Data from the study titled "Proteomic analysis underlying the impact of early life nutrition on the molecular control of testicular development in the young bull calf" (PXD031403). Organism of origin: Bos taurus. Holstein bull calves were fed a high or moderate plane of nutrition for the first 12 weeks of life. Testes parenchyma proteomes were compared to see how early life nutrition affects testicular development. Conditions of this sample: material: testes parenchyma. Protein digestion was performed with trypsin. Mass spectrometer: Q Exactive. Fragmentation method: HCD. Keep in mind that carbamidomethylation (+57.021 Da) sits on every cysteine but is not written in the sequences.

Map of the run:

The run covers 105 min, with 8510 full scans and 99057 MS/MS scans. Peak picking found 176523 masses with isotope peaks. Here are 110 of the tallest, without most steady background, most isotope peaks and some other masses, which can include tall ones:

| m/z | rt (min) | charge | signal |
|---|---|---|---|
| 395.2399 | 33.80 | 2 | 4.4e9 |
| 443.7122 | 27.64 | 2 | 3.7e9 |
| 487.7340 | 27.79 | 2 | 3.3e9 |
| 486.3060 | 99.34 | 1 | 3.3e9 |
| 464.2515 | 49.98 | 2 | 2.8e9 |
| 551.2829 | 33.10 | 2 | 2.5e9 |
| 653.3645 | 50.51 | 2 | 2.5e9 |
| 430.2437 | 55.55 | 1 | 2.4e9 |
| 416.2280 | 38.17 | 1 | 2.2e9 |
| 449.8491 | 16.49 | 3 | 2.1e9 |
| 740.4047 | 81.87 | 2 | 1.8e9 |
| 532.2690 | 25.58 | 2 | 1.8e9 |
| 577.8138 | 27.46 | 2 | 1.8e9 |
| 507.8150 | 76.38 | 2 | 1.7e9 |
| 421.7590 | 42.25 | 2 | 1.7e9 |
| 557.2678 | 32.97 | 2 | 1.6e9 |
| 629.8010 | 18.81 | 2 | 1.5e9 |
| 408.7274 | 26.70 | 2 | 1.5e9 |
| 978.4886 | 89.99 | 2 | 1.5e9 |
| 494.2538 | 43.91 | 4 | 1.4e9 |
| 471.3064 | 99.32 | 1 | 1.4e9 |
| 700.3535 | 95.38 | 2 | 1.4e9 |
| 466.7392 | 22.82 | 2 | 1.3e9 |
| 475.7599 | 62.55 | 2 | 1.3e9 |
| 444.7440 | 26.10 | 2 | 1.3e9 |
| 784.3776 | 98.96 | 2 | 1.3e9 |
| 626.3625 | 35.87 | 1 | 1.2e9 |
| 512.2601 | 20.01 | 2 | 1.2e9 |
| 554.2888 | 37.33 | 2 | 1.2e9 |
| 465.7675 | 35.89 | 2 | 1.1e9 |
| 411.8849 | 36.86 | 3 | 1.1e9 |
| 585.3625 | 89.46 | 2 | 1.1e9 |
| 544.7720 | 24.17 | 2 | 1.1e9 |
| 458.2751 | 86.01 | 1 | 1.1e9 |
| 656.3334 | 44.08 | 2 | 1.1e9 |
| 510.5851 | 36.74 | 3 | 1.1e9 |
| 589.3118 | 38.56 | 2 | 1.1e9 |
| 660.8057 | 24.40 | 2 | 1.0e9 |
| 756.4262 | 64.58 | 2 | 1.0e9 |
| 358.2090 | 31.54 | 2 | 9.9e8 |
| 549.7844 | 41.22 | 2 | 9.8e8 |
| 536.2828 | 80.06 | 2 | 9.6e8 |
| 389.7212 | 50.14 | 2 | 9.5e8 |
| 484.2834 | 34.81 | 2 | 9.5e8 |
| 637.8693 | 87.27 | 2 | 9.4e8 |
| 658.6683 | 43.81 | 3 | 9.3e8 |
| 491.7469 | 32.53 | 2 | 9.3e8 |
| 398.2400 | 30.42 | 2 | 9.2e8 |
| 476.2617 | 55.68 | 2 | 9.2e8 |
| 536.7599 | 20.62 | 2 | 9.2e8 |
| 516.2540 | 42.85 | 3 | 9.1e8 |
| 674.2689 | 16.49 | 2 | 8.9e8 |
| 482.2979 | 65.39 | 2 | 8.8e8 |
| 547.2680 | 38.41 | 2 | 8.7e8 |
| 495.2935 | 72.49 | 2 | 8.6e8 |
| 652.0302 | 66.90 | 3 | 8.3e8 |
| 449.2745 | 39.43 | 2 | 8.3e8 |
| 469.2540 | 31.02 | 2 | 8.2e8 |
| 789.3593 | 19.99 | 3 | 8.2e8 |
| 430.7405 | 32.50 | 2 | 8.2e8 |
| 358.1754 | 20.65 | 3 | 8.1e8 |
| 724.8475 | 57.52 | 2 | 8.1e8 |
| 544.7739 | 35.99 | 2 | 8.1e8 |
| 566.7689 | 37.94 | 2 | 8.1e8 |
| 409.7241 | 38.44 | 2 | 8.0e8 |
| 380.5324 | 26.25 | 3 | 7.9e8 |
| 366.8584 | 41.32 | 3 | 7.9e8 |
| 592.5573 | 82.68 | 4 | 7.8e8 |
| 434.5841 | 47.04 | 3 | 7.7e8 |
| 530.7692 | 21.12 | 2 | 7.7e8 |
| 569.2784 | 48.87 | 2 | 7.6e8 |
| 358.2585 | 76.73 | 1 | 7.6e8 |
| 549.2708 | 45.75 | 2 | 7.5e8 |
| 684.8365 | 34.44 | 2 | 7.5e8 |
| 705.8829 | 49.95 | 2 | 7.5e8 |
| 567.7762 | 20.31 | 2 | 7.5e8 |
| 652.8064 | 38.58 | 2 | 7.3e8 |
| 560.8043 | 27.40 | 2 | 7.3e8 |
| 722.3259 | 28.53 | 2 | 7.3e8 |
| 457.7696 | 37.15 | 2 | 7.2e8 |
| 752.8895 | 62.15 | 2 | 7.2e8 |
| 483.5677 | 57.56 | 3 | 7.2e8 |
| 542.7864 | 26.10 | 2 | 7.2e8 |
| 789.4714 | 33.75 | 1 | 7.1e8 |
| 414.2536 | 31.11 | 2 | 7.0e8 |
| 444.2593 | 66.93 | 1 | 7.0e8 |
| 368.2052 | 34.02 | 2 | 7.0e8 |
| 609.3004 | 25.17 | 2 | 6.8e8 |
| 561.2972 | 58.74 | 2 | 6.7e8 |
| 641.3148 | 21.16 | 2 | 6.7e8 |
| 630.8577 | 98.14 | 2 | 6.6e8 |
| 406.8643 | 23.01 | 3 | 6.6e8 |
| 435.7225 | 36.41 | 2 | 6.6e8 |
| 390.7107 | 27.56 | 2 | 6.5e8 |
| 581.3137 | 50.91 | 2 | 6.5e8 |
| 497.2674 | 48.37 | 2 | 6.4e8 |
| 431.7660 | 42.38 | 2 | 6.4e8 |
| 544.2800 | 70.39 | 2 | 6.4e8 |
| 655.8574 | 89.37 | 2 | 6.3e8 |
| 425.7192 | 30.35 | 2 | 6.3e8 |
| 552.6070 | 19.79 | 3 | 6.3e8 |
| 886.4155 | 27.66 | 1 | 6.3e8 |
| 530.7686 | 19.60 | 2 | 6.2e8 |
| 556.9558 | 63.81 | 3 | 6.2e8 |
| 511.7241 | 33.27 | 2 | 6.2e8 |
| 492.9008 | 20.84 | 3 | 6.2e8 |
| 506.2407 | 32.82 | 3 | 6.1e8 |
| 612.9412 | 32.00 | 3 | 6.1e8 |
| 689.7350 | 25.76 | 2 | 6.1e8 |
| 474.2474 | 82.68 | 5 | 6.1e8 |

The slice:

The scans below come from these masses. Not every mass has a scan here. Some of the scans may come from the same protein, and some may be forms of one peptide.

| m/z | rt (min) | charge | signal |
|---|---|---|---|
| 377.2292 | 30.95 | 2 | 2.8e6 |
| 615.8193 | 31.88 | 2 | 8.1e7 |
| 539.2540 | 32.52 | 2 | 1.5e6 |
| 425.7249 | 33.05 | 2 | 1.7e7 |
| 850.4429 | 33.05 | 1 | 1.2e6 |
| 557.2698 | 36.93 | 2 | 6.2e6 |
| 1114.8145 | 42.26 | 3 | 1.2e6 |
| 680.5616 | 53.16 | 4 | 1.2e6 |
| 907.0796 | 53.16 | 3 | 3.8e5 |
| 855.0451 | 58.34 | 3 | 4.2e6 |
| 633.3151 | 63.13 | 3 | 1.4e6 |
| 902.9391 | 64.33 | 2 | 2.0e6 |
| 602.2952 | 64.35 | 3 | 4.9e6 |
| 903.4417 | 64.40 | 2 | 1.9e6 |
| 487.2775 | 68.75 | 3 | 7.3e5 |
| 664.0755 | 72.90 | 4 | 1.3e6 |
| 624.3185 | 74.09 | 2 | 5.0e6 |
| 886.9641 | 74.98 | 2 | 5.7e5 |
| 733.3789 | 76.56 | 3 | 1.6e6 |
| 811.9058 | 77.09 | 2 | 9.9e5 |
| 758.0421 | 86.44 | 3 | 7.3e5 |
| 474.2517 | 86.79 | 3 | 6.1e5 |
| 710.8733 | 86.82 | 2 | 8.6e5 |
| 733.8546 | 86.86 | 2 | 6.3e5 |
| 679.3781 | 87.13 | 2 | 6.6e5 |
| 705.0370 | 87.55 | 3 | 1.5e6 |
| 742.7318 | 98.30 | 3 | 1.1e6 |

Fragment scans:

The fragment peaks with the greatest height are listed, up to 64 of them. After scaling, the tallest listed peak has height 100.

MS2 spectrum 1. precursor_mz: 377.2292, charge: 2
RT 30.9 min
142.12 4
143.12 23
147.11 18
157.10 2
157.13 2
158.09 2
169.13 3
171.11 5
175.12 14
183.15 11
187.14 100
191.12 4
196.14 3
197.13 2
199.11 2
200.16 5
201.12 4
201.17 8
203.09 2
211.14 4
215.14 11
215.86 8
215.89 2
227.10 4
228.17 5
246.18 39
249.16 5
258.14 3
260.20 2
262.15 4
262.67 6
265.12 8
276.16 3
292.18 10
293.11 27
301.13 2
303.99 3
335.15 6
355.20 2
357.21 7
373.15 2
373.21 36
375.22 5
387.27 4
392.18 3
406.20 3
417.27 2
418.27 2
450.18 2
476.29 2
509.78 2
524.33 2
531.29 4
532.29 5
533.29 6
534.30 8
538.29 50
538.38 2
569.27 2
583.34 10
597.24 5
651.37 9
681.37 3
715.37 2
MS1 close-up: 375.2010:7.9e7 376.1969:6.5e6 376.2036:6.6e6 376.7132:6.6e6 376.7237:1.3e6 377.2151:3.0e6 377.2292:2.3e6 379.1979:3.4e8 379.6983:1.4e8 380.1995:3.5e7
Possible identities: no confident match

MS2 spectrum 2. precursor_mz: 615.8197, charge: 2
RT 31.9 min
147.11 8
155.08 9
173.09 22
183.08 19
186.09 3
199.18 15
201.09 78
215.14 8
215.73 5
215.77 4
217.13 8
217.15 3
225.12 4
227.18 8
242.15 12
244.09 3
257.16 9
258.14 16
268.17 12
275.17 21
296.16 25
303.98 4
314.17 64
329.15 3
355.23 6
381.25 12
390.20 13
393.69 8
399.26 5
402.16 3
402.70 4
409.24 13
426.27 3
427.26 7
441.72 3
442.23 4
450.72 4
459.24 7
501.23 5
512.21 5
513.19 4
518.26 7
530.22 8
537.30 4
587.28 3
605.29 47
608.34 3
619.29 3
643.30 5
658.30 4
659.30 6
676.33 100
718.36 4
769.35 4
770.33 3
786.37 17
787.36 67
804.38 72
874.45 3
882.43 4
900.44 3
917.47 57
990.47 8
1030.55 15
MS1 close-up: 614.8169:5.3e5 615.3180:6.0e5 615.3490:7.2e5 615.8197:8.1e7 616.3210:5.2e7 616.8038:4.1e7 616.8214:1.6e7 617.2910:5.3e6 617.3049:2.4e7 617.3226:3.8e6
Possible identities: {"EALLQASQDQK": 0.99}
Ions assigned: {"y1": 147.11, "a2": 173.09, "b2-H2O": 183.08, "internal-LL-CO": 199.18, "b2": 201.09, "internal-LL": 227.18, "internal-LQ": 242.15, "internal-QD": 244.09, "y2-H2O": 257.16, "y2-NH3": 258.14, "y2": 275.17, "b3-H2O": 296.16, "b3": 314.17, "internal-LLQ": 355.23, "y3": 390.20, "y7-H2O++": 393.69, "a4": 399.26, "internal-ASQD": 402.16, "y7++": 402.70, "b4-H2O": 409.24, "internal-ALLQ": 426.27, "b4": 427.26, "y8-NH3++": 450.72, "y4-NH3": 501.23, "y4": 518.26, "b5-H2O": 537.30, "y5-H2O": 587.28, "y5": 605.29, "b6-H2O": 608.34, "y6-NH3": 659.30, "y6": 676.33, "y7-H2O": 786.37, "y7-NH3": 787.36, "y7": 804.38, "y8-NH3": 900.44, "y8": 917.47, "y9": 1030.55}

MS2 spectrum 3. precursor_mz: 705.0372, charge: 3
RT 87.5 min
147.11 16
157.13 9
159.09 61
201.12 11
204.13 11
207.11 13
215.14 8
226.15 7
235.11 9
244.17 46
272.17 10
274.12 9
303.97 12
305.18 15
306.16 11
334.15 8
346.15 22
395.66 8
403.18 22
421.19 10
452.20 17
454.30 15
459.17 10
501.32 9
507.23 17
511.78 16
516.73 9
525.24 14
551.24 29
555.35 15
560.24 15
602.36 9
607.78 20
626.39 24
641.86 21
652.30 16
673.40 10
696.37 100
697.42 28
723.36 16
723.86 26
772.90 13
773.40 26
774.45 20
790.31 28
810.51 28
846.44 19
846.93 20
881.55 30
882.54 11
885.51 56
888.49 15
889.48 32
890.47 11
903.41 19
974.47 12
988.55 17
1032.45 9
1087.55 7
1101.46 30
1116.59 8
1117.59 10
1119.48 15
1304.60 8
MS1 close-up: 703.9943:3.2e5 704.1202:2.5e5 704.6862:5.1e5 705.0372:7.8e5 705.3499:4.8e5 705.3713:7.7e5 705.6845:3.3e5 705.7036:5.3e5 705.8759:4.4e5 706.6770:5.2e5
Possible identities: {"RGTDECAIESIALAATPIPK": 0.99}
Ions assigned: {"y1": 147.11, "y2-H2O": 226.15, "y2": 244.17, "y6-NH3++": 305.18, "b7++": 395.66, "b8++": 452.20, "y4": 454.30, "b9++": 516.73, "b10-H2O++": 551.24, "y5": 555.35, "b10++": 560.24, "b11-H2O++": 607.78, "y6": 626.39, "b12++": 652.30, "y7": 697.42, "b7": 790.31, "y8": 810.51, "y9": 881.55, "b8": 903.41, "b9": 1032.45, "b10-H2O": 1101.46, "b10": 1119.48}
Further peaks fit a co-eluting peptide: FSWFVDDVEVNTATTKPR, charge 3, m/z 704.68; its peaks: b2 235.11, y2 272.17, b3 421.19, y4 501.32, y5 602.36, y6 673.40, y7 774.45, y8 888.49

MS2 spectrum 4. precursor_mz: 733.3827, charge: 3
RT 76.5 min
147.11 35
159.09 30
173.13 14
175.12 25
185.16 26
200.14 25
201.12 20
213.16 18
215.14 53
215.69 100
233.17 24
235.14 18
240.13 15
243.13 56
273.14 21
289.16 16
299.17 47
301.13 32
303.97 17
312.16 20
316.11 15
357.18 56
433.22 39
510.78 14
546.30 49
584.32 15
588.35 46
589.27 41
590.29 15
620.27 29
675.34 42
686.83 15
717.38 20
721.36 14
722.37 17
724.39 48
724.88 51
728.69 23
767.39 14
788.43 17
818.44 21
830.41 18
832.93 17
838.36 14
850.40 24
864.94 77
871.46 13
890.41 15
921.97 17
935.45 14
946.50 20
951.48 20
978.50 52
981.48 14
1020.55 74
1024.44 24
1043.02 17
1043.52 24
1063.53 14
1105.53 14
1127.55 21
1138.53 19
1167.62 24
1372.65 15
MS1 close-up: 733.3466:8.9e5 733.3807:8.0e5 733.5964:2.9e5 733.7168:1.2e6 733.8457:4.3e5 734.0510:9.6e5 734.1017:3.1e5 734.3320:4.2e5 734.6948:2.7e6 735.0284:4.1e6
Possible identities: {"IENISSLHQLQM[Oxidation]LELGSNR": 0.99}
Ions assigned: {"y1": 175.12, "a2": 215.14, "b2": 243.13, "y2": 289.16, "b3": 357.18, "y4": 433.22, "y5": 546.30, "y6": 675.34, "y12++": 721.36, "y7": 788.43, "y15-CH4SO++": 832.93, "y15++": 864.94, "y8-CH4SO": 871.46, "y17-CH4SO++": 946.50, "y17++": 978.50, "y18++": 1043.02, "y18++ M+1": 1043.52, "y9": 1063.53}

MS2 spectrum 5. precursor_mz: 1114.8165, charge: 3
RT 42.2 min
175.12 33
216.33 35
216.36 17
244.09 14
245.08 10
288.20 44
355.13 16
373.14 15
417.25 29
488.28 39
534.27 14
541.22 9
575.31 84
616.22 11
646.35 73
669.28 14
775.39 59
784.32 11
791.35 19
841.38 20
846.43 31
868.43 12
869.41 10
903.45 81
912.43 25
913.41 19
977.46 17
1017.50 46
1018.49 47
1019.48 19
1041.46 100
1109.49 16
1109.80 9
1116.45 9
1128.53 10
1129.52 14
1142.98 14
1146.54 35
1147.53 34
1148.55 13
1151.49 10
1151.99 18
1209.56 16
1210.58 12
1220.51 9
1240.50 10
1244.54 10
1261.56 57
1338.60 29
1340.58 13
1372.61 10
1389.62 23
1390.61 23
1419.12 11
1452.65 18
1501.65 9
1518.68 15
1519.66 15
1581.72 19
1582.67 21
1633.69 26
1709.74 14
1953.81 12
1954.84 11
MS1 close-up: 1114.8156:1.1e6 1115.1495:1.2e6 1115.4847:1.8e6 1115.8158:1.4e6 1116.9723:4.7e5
Possible identities: {"TAM[Oxidation]STPHVAEPAENEQDEQDENGAEASAELR": 0.99}
Ions assigned: {"y1": 175.12, "internal-EN": 244.09, "internal-DE": 245.08, "y2": 288.20, "internal-ENE-H2O": 355.13, "internal-ENE": 373.14, "y3": 417.25, "y4": 488.28, "internal-PHVAE": 534.27, "internal-PAENE": 541.22, "y5": 575.31, "y6": 646.35, "internal-PAENEQ": 669.28, "y7": 775.39, "b15++": 791.35, "b8": 841.38, "y8": 846.43, "y9": 903.45, "b9": 912.43, "y10": 1017.50, "b10": 1041.46, "y11-H2O": 1128.53, "y21-NH3++": 1142.98, "y11": 1146.54, "y21++": 1151.49, "y21++ M+1": 1151.99, "b12": 1209.56, "b23-NH3++": 1240.50, "y12-NH3": 1244.54, "y12": 1261.56, "b13": 1338.60, "y13": 1389.62, "b14": 1452.65, "y14-NH3": 1501.65, "y14": 1518.68, "y15": 1633.69, "b16": 1709.74, "b18": 1953.81}

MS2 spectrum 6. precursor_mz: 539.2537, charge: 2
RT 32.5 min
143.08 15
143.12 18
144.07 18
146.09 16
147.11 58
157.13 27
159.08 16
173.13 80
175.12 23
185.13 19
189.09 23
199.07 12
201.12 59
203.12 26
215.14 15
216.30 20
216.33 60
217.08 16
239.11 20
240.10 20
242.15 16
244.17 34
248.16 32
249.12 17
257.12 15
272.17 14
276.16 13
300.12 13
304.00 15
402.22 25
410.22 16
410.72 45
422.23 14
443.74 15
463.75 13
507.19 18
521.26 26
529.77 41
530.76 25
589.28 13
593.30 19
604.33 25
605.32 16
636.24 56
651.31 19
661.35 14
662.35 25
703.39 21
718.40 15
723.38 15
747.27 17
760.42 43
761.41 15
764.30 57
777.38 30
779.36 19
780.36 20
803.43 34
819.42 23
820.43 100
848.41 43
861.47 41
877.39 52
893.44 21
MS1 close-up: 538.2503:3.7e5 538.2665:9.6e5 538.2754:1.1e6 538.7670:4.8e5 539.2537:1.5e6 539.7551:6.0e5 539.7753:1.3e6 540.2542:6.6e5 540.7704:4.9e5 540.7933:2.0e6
Possible identities: {"SLLQECGDR": 0.99}
Ions assigned: {"a2": 173.13, "y1": 175.12, "b2": 201.12, "y4": 507.19, "y5": 636.24, "y6-NH3": 747.27, "y6": 764.30, "y7": 877.39}
Further peaks fit a co-eluting peptide: DTTGVENLTK, charge 2, m/z 539.27; its peaks: y1 147.11, b2 217.08, y2 248.16, y5 604.33, y6 703.39, y7 760.42, y8 861.47

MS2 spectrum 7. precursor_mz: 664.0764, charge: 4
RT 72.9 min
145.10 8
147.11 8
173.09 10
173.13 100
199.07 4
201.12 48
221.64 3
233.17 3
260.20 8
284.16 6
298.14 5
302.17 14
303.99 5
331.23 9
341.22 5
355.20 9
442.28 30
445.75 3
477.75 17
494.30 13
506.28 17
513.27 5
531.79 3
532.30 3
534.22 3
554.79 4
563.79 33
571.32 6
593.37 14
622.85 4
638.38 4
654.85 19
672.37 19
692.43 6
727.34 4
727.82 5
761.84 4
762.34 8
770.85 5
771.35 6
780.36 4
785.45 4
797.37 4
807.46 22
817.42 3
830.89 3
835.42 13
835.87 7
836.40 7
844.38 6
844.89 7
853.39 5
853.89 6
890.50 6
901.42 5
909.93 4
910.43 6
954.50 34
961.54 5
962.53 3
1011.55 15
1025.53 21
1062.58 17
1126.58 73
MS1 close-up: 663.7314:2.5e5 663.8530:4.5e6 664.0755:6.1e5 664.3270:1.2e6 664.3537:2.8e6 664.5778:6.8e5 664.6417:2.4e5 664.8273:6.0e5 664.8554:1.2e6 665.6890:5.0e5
Possible identities: {"QPHFGGEVAPHQDASFLYTEPLGR": 0.90}
Ions assigned: {"y4++": 221.64, "y4": 442.28, "y5": 571.32, "y6": 672.37, "b14-H2O++": 727.34, "b14-NH3++": 727.82, "b15-H2O++": 770.85, "b15-NH3++": 771.35, "y7": 835.42, "b16-H2O++": 844.38, "b16-NH3++": 844.89, "b16++": 853.39, "b16++ M+1": 853.89, "b17-NH3++": 901.42, "b17++": 909.93, "b17++ M+1": 910.43}
Further peaks fit a co-eluting peptide: TVTAM[Oxidation]DVVYALK, charge 2, m/z 663.85; its peaks: y1 147.11, b2 201.12, y2 260.20, b3 302.17, y3 331.23, y4 494.30, y5 593.37, y6 692.43, y7 807.46, y8 954.50, y9 1025.53, y10 1126.58

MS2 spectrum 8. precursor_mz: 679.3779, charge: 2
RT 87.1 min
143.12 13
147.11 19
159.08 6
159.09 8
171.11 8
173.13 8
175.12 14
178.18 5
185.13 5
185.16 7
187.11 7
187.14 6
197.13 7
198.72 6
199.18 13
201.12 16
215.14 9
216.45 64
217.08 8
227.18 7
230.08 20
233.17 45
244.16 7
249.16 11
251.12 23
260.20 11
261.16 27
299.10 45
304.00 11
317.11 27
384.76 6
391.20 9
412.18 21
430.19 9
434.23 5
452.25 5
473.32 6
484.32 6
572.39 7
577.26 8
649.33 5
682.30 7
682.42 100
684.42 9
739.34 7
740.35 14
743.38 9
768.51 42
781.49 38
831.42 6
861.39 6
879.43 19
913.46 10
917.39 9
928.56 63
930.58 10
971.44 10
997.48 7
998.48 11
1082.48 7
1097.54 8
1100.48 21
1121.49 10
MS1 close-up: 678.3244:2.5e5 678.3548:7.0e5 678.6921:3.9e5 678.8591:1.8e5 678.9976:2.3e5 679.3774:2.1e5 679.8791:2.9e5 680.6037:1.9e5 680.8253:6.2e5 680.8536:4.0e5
Possible identities: {"DNSLFVPTPVLR": 0.99}
Ions assigned: {"y1": 175.12, "b2": 230.08, "b3-H2O": 299.10, "b3": 317.11, "b4-H2O": 412.18, "b4": 430.19, "y4": 484.32, "b5": 577.26, "y6": 682.42, "y7": 781.49, "y8": 928.56}

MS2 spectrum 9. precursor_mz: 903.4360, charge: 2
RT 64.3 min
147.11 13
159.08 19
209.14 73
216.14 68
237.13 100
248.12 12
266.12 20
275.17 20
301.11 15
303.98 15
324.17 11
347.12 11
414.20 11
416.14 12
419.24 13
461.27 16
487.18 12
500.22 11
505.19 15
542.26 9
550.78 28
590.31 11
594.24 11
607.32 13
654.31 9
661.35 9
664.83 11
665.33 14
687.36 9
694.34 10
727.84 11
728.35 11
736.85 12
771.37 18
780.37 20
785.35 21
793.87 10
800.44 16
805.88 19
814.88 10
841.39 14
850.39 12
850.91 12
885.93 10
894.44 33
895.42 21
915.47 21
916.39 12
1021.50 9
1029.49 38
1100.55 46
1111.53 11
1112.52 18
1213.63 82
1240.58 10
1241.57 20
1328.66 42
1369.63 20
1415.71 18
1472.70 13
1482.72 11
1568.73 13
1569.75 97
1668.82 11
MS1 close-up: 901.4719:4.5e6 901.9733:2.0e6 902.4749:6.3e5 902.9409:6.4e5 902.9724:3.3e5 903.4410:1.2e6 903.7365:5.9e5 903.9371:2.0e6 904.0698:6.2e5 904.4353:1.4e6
Possible identities: {"HVSIQEAESYAESVGAK selected as M+1": 0.65, "HVSIQ[Deamidated]EAESYAESVGAK": 0.20}
The extra dalton could be deamidation or an isotope peak.
Ions assigned for the first candidate: {"y1": 147.11, "a2": 209.14, "b2": 237.13, "y3": 275.17, "b3": 324.17, "b4-H2O": 419.24, "y5": 461.27, "y6": 590.31, "y7": 661.35, "b6": 694.34, "b8": 894.44, "y11": 1111.53, "y11 M+1": 1112.52, "y12": 1240.58, "y15": 1568.73}

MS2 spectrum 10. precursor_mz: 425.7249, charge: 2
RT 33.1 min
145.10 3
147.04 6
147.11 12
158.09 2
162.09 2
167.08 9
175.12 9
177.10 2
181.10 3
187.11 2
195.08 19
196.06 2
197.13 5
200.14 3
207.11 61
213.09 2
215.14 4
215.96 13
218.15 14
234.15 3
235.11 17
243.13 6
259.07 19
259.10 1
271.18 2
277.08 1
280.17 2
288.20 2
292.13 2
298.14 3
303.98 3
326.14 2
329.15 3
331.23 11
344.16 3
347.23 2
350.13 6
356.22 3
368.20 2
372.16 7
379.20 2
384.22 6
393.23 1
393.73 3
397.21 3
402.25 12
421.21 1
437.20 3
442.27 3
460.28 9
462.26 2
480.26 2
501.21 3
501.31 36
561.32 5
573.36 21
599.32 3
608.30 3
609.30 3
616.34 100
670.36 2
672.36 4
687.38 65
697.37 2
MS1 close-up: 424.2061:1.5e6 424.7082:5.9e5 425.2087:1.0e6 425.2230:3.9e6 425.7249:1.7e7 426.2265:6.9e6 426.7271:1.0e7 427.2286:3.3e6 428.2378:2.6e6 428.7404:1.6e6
Possible identities: {"YADVNLR": 0.99}
Ions assigned: {"y1-NH3": 158.09, "y1": 175.12, "a2": 207.11, "b2": 235.11, "y2-NH3": 271.18, "y2": 288.20, "internal-DVN": 329.15, "b3": 350.13, "y3": 402.25, "y4": 501.31, "y5-NH3": 599.32, "y5": 616.34, "y6": 687.38}

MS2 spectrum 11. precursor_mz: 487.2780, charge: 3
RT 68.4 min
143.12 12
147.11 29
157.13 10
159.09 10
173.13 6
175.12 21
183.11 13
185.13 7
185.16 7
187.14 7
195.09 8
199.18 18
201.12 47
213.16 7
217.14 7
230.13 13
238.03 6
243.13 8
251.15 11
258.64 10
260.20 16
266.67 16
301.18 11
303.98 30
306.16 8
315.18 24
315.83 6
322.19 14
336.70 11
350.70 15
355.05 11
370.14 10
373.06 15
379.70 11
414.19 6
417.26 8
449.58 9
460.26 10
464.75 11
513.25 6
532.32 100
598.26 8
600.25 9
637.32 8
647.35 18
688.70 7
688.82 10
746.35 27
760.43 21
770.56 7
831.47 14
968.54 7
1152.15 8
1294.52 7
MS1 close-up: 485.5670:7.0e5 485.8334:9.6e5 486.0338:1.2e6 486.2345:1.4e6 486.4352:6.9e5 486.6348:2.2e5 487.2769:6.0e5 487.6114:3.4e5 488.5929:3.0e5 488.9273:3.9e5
Possible identities: {"IGHALHALDPIFR": 0.99}
Ions assigned: {"a2": 143.12, "y1": 175.12, "y4++": 266.67, "b6++": 315.18, "y2": 322.19, "b7++": 350.70, "y3-H2O": 417.26, "y12+++": 449.58, "b9++": 464.75, "y4": 532.32, "y5": 647.35, "y6": 760.43, "y7": 831.47, "y8": 968.54}

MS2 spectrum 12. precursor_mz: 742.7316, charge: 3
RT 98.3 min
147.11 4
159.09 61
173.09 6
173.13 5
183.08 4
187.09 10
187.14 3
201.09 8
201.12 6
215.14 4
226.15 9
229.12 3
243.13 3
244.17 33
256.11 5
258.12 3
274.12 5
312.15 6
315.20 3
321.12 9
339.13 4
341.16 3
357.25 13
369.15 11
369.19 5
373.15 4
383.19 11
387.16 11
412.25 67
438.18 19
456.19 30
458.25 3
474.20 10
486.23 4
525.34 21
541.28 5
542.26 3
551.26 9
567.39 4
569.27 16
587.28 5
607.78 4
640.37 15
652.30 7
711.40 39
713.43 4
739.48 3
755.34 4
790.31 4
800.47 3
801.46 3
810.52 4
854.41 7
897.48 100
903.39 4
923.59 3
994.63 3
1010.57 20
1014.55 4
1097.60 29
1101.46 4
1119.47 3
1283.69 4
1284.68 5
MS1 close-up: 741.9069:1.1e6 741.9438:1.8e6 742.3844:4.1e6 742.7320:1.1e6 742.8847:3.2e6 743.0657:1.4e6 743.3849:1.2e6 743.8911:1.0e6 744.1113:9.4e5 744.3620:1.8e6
Against scan 3, the neutral mass is about 113.08 Da heavier. The peaks in common include that scan's b7, b10 and b12++. Moved by the same mass: scan 3's y2 to 357.25 (y3 here), y4 to 567.39 (y5 here), y6 to 739.48 (y7 here), y7 to 810.52 (y8 here), y8 to 923.59 (y9 here).
Possible identities: {"RGTDECAIESIALAATPIPKL": 0.90}
Ions assigned: {"y3": 357.25, "y5": 567.39, "b11-H2O++": 607.78, "b12++": 652.30, "y7": 739.48, "b7": 790.31, "y8": 810.52, "b8": 903.39, "y9": 923.59, "y10": 994.63, "b10-H2O": 1101.46, "b10": 1119.47}

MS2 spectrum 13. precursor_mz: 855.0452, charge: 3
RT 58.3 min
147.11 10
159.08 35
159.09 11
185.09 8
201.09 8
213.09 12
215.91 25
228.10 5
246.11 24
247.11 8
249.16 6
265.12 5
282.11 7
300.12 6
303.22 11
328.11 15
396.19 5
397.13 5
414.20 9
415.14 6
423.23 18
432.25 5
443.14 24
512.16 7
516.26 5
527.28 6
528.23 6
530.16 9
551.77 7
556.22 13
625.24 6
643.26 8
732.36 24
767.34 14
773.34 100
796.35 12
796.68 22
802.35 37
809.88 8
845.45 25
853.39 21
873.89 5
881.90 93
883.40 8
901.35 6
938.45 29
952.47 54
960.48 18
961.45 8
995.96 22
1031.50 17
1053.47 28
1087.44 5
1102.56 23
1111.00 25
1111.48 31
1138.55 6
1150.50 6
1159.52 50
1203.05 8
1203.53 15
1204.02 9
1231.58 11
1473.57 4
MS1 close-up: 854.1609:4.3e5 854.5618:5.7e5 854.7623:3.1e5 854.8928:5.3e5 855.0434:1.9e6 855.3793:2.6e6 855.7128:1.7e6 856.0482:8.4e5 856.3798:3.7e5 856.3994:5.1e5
Possible identities: {"SASPDDDLGSSNWEAADLGNEERK": 0.99}
Ions assigned: {"y1": 147.11, "b2": 159.08, "imm. W": 159.09, "internal-SP": 185.09, "internal-EA": 201.09, "internal-PD": 213.09, "b3-H2O": 228.10, "b3": 246.11, "internal-SPD-H2O": 282.11, "internal-SPD": 300.12, "y2": 303.22, "internal-PDD": 328.11, "internal-LGNE": 414.20, "internal-SPDD": 415.14, "y7++": 423.23, "y3": 432.25, "internal-PDDD": 443.14, "y9++": 516.26, "y10++": 551.77, "internal-PDDDL": 556.22, "y6": 732.36, "y21+++": 773.34, "y22+++": 802.35, "y14++": 809.88, "y7": 845.45, "y15++": 853.39, "y16++": 881.90, "y17++": 938.45, "y8": 960.48, "y18++": 995.96, "y9": 1031.50, "y19++": 1053.47, "y10": 1102.56, "y20++": 1111.00, "y21-H2O++": 1150.50, "y21++": 1159.52, "y22++": 1203.05, "y11": 1231.58}

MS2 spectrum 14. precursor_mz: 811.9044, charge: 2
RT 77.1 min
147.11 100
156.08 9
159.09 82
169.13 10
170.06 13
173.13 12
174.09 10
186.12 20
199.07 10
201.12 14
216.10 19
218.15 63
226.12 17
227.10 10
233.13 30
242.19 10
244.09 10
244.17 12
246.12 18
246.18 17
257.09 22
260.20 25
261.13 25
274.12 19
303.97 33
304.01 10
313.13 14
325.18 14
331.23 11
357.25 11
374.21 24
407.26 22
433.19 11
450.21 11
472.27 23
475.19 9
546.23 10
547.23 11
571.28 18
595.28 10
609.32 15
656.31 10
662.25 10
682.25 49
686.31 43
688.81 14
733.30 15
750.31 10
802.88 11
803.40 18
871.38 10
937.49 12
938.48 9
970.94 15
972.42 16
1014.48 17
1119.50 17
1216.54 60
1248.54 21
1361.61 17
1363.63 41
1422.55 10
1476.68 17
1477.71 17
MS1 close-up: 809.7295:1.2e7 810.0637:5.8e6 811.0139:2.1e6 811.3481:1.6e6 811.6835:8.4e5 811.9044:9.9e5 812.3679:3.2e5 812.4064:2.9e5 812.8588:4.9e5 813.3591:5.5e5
Possible identities: {"RDELGDQSLSDFLK": 0.90}
Ions assigned: {"y1": 147.11, "y2-H2O": 242.19, "y2": 260.20, "y3": 407.26, "b5": 571.28, "y5": 609.32, "b6": 686.31, "parent-NH3++": 803.40, "y8": 937.49, "b9": 1014.48, "b11": 1216.54, "b12": 1363.63, "b13": 1476.68}

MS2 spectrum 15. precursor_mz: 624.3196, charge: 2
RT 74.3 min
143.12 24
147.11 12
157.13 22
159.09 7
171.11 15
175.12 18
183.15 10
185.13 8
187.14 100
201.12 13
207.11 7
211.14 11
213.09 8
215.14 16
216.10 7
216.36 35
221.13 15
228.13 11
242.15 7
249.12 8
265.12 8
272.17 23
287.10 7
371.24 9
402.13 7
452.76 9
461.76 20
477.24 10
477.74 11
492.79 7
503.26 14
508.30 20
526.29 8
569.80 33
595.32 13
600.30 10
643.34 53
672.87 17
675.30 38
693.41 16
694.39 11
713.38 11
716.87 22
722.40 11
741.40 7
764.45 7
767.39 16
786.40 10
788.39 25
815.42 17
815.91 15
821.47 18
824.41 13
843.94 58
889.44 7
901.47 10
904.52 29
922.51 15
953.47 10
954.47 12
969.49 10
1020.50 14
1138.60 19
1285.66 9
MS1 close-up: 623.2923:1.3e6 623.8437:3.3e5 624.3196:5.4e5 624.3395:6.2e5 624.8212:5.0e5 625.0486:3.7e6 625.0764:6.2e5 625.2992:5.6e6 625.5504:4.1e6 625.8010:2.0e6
Possible identities: {"INSFYTFEVK": 0.90}
Ions assigned: {"y1": 147.11, "b2": 228.13, "y6": 786.40, "y8": 1020.50}
Further peaks fit a co-eluting peptide: KQEVDLQQLIGDAQER, charge 3, m/z 623.99; its peaks: y1 175.12, y4 503.26, b5 600.30, b6 713.38, y7 788.39, y8 901.47, b8 969.49

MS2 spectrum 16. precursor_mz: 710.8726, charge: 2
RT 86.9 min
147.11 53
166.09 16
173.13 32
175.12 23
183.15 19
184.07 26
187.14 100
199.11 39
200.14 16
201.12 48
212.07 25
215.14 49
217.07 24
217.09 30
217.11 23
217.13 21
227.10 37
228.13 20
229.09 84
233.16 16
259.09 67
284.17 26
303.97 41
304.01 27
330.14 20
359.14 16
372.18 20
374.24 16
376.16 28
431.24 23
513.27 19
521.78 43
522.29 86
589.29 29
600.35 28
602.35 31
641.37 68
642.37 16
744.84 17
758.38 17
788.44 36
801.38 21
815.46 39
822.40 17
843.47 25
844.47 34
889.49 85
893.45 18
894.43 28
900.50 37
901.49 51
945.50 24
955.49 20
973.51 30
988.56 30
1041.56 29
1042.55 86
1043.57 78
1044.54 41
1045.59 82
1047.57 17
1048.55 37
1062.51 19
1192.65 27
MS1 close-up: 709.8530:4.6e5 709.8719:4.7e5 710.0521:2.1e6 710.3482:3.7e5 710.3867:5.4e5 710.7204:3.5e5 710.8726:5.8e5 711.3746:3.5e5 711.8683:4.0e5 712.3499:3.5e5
Possible identities: {"NNFGVTFPIFHK": 0.99}
Ions assigned: {"y1": 147.11, "b2-NH3": 212.07, "b2": 229.09, "y2": 284.17, "b3-NH3": 359.14, "b3": 376.16, "y3": 431.24, "y5": 641.37, "y7": 889.49, "y8": 988.56, "y9": 1045.59, "y10": 1192.65}

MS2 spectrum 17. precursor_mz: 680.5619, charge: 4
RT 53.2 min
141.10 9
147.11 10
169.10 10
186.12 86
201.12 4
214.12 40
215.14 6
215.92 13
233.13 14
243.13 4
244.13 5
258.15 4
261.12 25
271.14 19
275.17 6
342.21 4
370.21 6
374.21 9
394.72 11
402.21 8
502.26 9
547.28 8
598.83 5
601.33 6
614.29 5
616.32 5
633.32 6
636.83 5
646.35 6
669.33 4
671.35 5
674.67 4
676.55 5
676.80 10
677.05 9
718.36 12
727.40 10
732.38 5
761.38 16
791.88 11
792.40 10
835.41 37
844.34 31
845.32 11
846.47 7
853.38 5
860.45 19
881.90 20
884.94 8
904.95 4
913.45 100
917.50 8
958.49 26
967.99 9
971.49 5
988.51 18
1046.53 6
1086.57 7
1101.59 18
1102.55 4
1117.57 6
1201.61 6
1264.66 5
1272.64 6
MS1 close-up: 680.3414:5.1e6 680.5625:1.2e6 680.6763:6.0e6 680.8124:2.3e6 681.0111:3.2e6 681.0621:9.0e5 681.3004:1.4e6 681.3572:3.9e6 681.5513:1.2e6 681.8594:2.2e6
Compared with scan 13, this peptide measures about 156.10 Da heavier. Shared peaks include scan 13's y1, y6, y10, y15++ and y16++. Shifted by that mass: that scan's b3 to 402.21 (b4 here).
Possible identities: {"RSASPDDDLGSSNWEAADLGNEERK": 0.90}
Ions assigned: {"y1": 147.11, "b4": 402.21, "b6": 614.29, "y6": 732.38, "b8": 844.34, "y15++": 853.38, "y16++": 881.90, "y10": 1102.55}
Further peaks fit a co-eluting peptide: NVGVSFYADKPEVTQEQK, charge 3, m/z 680.34; its peaks: b2 214.12, b3 271.14, y2 275.17, b4 370.21, y5 633.32, y8 958.49, y9 1086.57, y10 1201.61, y11 1272.64

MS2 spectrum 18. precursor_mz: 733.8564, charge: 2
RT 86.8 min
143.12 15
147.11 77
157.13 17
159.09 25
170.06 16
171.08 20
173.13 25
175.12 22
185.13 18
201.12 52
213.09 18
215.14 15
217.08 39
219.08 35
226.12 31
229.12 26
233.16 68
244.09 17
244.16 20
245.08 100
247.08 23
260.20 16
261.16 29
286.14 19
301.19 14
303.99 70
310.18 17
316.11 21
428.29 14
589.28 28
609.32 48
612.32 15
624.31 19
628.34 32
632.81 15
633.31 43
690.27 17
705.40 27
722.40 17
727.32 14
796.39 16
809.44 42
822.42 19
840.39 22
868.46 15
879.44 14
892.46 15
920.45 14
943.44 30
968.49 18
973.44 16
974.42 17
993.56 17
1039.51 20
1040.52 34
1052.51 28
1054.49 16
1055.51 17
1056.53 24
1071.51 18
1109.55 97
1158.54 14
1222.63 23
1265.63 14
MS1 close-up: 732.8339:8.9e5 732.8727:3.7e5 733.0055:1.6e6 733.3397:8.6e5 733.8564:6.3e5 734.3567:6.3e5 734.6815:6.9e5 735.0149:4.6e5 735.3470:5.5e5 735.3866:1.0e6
Compared with scan 14, this peptide measures about 156.10 Da lighter. Shared peaks include that scan's y1, y2 and y5.
Possible identities: {"DELGDQSLSDFLK": 0.99}
Ions assigned: {"y1": 147.11, "a2": 217.08, "b2": 245.08, "y2": 260.20, "internal-LGD": 286.14, "y5": 609.32, "y6-NH3": 705.40, "y6": 722.40, "y7": 809.44, "b8-H2O": 840.39, "y9": 1052.51, "y10": 1109.55, "y11": 1222.63}

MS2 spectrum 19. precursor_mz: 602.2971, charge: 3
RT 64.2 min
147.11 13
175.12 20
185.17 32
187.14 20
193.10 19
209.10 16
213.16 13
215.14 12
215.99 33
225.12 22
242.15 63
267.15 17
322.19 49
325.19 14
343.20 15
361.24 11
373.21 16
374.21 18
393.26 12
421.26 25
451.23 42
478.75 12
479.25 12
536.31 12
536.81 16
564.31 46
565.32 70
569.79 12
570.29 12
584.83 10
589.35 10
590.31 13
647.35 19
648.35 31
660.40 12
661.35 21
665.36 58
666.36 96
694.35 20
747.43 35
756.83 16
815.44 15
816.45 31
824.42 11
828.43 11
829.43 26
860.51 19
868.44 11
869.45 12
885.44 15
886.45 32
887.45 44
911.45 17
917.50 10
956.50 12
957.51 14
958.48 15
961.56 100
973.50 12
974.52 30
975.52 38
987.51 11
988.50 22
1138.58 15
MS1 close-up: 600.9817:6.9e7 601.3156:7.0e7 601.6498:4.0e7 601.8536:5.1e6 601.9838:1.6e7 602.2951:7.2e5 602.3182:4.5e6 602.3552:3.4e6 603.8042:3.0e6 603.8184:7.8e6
Possible identities: {"HVSIQEAESYAESVGAK": 0.90}
Ions assigned: {"y1": 147.11, "b5": 565.32, "y6": 590.31, "y7": 661.35, "b6": 694.35, "y8": 824.42, "y9": 911.45}
Further peaks fit a co-eluting peptide: LVAHPEPATGYTLEFR, charge 3, m/z 600.98; its peaks: y1 175.12, b2 213.16, y2 322.19, b4 421.26, y3 451.23, y4 564.31, b6 647.35, y5 665.36, b8 815.44, y7 885.44, b10 973.50

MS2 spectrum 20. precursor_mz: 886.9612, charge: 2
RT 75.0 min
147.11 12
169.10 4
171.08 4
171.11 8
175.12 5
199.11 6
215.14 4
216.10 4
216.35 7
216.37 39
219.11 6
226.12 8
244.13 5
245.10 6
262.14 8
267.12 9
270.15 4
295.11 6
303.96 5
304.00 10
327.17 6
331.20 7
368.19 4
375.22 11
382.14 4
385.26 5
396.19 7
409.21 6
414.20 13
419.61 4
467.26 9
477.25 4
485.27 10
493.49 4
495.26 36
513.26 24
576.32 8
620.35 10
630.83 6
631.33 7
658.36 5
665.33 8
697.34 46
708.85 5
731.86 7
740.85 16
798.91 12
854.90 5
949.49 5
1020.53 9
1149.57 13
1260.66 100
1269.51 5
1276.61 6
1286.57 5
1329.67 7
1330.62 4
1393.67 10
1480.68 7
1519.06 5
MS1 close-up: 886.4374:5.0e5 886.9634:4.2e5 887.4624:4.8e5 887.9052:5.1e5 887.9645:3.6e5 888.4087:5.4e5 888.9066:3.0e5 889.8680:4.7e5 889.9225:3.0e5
Possible identities: {"TPAGSVPGTSFLGSEPIR": 0.90}
Ions assigned: {"a2": 171.11, "y1": 175.12, "b2": 199.11, "internal-AGS": 216.10, "internal-PAG": 226.12, "internal-GSV": 244.13, "b3": 270.15, "b4": 327.17, "y3": 385.26, "b5-H2O": 396.19, "b5": 414.20, "a6": 485.27, "b6-H2O": 495.26, "b6": 513.26, "y12++": 630.83, "y12++ M+1": 631.33, "y6": 658.36, "y12": 1260.66}

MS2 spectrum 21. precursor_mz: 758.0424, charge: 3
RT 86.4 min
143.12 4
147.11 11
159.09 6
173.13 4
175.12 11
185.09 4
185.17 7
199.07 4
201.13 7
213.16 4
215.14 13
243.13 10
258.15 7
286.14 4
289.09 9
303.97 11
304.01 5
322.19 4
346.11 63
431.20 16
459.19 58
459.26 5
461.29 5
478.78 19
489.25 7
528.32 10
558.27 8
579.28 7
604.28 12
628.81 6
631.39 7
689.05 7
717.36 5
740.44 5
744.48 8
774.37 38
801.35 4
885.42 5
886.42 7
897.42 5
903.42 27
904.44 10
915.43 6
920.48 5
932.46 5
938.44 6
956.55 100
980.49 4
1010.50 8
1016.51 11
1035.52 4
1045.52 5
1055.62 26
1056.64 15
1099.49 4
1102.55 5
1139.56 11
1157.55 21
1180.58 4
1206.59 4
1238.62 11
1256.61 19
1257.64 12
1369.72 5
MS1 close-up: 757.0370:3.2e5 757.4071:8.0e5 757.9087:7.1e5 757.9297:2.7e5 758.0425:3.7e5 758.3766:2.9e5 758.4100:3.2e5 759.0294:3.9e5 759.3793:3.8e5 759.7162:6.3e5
Possible identities: {"ELYLSHN[Deamidated]GIEVIEGLDNNNK": 0.90}
Ions assigned: {"y1": 147.11, "a2": 215.14, "b2": 243.13, "internal-N[Deamidated]GI": 286.14, "y4": 489.25, "b10++": 579.28, "y5": 604.28, "b11++": 628.81, "y6": 717.36, "y7": 774.37, "y8-H2O": 885.42, "b8-H2O": 897.42, "y8": 903.42, "b8": 915.43, "b9-H2O": 1010.50, "y9": 1016.51, "b10-H2O": 1139.56, "b10": 1157.55, "b11-H2O": 1238.62, "b11": 1256.61, "b12": 1369.72}

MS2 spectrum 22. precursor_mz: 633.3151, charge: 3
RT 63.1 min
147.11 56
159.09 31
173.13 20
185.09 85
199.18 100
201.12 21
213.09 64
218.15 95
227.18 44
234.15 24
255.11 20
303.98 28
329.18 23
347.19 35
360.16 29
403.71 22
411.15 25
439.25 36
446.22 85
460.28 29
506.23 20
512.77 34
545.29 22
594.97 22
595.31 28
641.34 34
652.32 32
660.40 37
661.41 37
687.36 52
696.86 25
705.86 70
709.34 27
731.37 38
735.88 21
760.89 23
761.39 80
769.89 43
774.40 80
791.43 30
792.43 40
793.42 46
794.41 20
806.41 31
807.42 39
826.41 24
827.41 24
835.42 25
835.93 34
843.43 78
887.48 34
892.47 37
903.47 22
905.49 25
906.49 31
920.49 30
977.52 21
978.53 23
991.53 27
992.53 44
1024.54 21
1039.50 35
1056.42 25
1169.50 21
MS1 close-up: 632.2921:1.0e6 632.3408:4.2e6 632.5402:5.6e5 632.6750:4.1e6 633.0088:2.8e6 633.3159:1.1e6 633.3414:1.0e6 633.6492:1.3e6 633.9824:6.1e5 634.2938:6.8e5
Possible identities: {"DPFQESGLHLSPTAAEAK": 0.99}
Ions assigned: {"y1": 147.11, "a2": 185.09, "y2-NH3": 201.12, "b2": 213.09, "y2": 218.15, "y3-H2O": 329.18, "y3": 347.19, "b3": 360.16, "b9++": 506.23, "y10++": 512.77, "y17+++": 594.97, "y17+++ M+1": 595.31, "y13++": 641.34, "y7": 687.36, "y14-H2O++": 696.86, "y14++": 705.86, "y15-H2O++": 760.89, "y15-NH3++": 761.39, "y15++": 769.89, "y8": 774.40, "y16++": 843.43, "y9": 887.48, "y10": 1024.54}
Further peaks fit a co-eluting peptide: ILEAHQNVAQMSLIEAK, charge 3, m/z 632.34; its peaks: b2 227.18, y4 460.28, y6 660.40, y7 791.43, b8 905.49

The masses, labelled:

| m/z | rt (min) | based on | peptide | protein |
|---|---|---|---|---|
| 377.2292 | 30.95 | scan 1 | no label | - |
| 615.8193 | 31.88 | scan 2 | EALLQASQDQK | MSN |
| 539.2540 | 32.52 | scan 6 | SLLQECGDR | GIMAP7 |
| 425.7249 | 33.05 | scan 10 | YADVNLR | GIMAP7 |
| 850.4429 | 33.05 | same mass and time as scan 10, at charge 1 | YADVNLR | GIMAP7 |
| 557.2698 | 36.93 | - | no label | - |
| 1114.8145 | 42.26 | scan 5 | TAM[Oxidation]STPHVAEPAENEQDEQDENGAEASAELR | MSN |
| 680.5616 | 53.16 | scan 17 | RSASPDDDLGSSNWEAADLGNEERK | SMAP |
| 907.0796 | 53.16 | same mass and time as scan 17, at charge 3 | RSASPDDDLGSSNWEAADLGNEERK | SMAP |
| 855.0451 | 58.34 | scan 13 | SASPDDDLGSSNWEAADLGNEERK | SMAP |
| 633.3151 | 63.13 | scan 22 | DPFQESGLHLSPTAAEAK | NHERF2 |
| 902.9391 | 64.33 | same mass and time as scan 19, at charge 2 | HVSIQEAESYAESVGAK | RAB21 |
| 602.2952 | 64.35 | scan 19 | HVSIQEAESYAESVGAK | RAB21 |
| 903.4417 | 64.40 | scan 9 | HVSIQEAESYAESVGAK selected as M+1 (uncertain) | RAB21 |
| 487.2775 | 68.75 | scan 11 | IGHALHALDPIFR | PHYHD1 |
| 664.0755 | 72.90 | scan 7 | QPHFGGEVAPHQDASFLYTEPLGR | PHYHD1 |
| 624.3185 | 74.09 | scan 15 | INSFYTFEVK | GPX8 |
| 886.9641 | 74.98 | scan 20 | TPAGSVPGTSFLGSEPIR | PHYHD1 |
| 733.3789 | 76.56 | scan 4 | IENISSLHQLQM[Oxidation]LELGSNR | PPP1R7 |
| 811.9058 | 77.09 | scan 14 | RDELGDQSLSDFLK | GIMAP7 |
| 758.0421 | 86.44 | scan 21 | ELYLSHN[Deamidated]GIEVIEGLDNNNK | PPP1R7 |
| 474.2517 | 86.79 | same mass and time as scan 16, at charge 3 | NNFGVTFPIFHK | GPX8 |
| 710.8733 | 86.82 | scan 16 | NNFGVTFPIFHK | GPX8 |
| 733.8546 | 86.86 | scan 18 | DELGDQSLSDFLK | GIMAP7 |
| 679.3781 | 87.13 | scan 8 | DNSLFVPTPVLR | PHYHD1 |
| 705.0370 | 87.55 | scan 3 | RGTDECAIESIALAATPIPK | CTSC |
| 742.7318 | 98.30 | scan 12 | RGTDECAIESIALAATPIPKL | CTSC |

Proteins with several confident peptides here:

- Scans 2 and 5: 2 peptides of Moesin (MSN, Q2HJ49). These scans cover residues 401-411 and 465-495 of its 577 residues.
- Scans 3 and 12: 2 peptides of Dipeptidyl peptidase 1 (CTSC, Q3ZCJ8). These scans cover residues 443-463 of its 463 residues.
- Scans 4 and 21: 2 peptides of Protein phosphatase 1 regulatory subunit 7 (PPP1R7, Q3T0W4). These scans cover residues 179-197 and 256-275 of its 360 residues.
- Scans 6, 10, 14 and 18: 4 peptides of GTPase, IMAP family member 7 (GIMAP7, Q2KJJ4). These scans cover residues 134-163 of its 293 residues.
- Scans 7, 8, 11 and 20: 4 peptides of Phytanoyl-CoA dioxygenase domain-containing protein 1 (PHYHD1, Q0IIB1). These scans cover residues 103-115, 146-169 and 205-234 of its 291 residues.
- Scans 13 and 17: 2 peptides of Small acidic protein (SMAP, Q3MHL8). These scans cover residues 14-38 of its 181 residues.
- Scans 15 and 16: 2 peptides of Probable glutathione peroxidase 8 (GPX8, Q2NL01). These scans cover residues 44-53 and 128-139 of its 209 residues.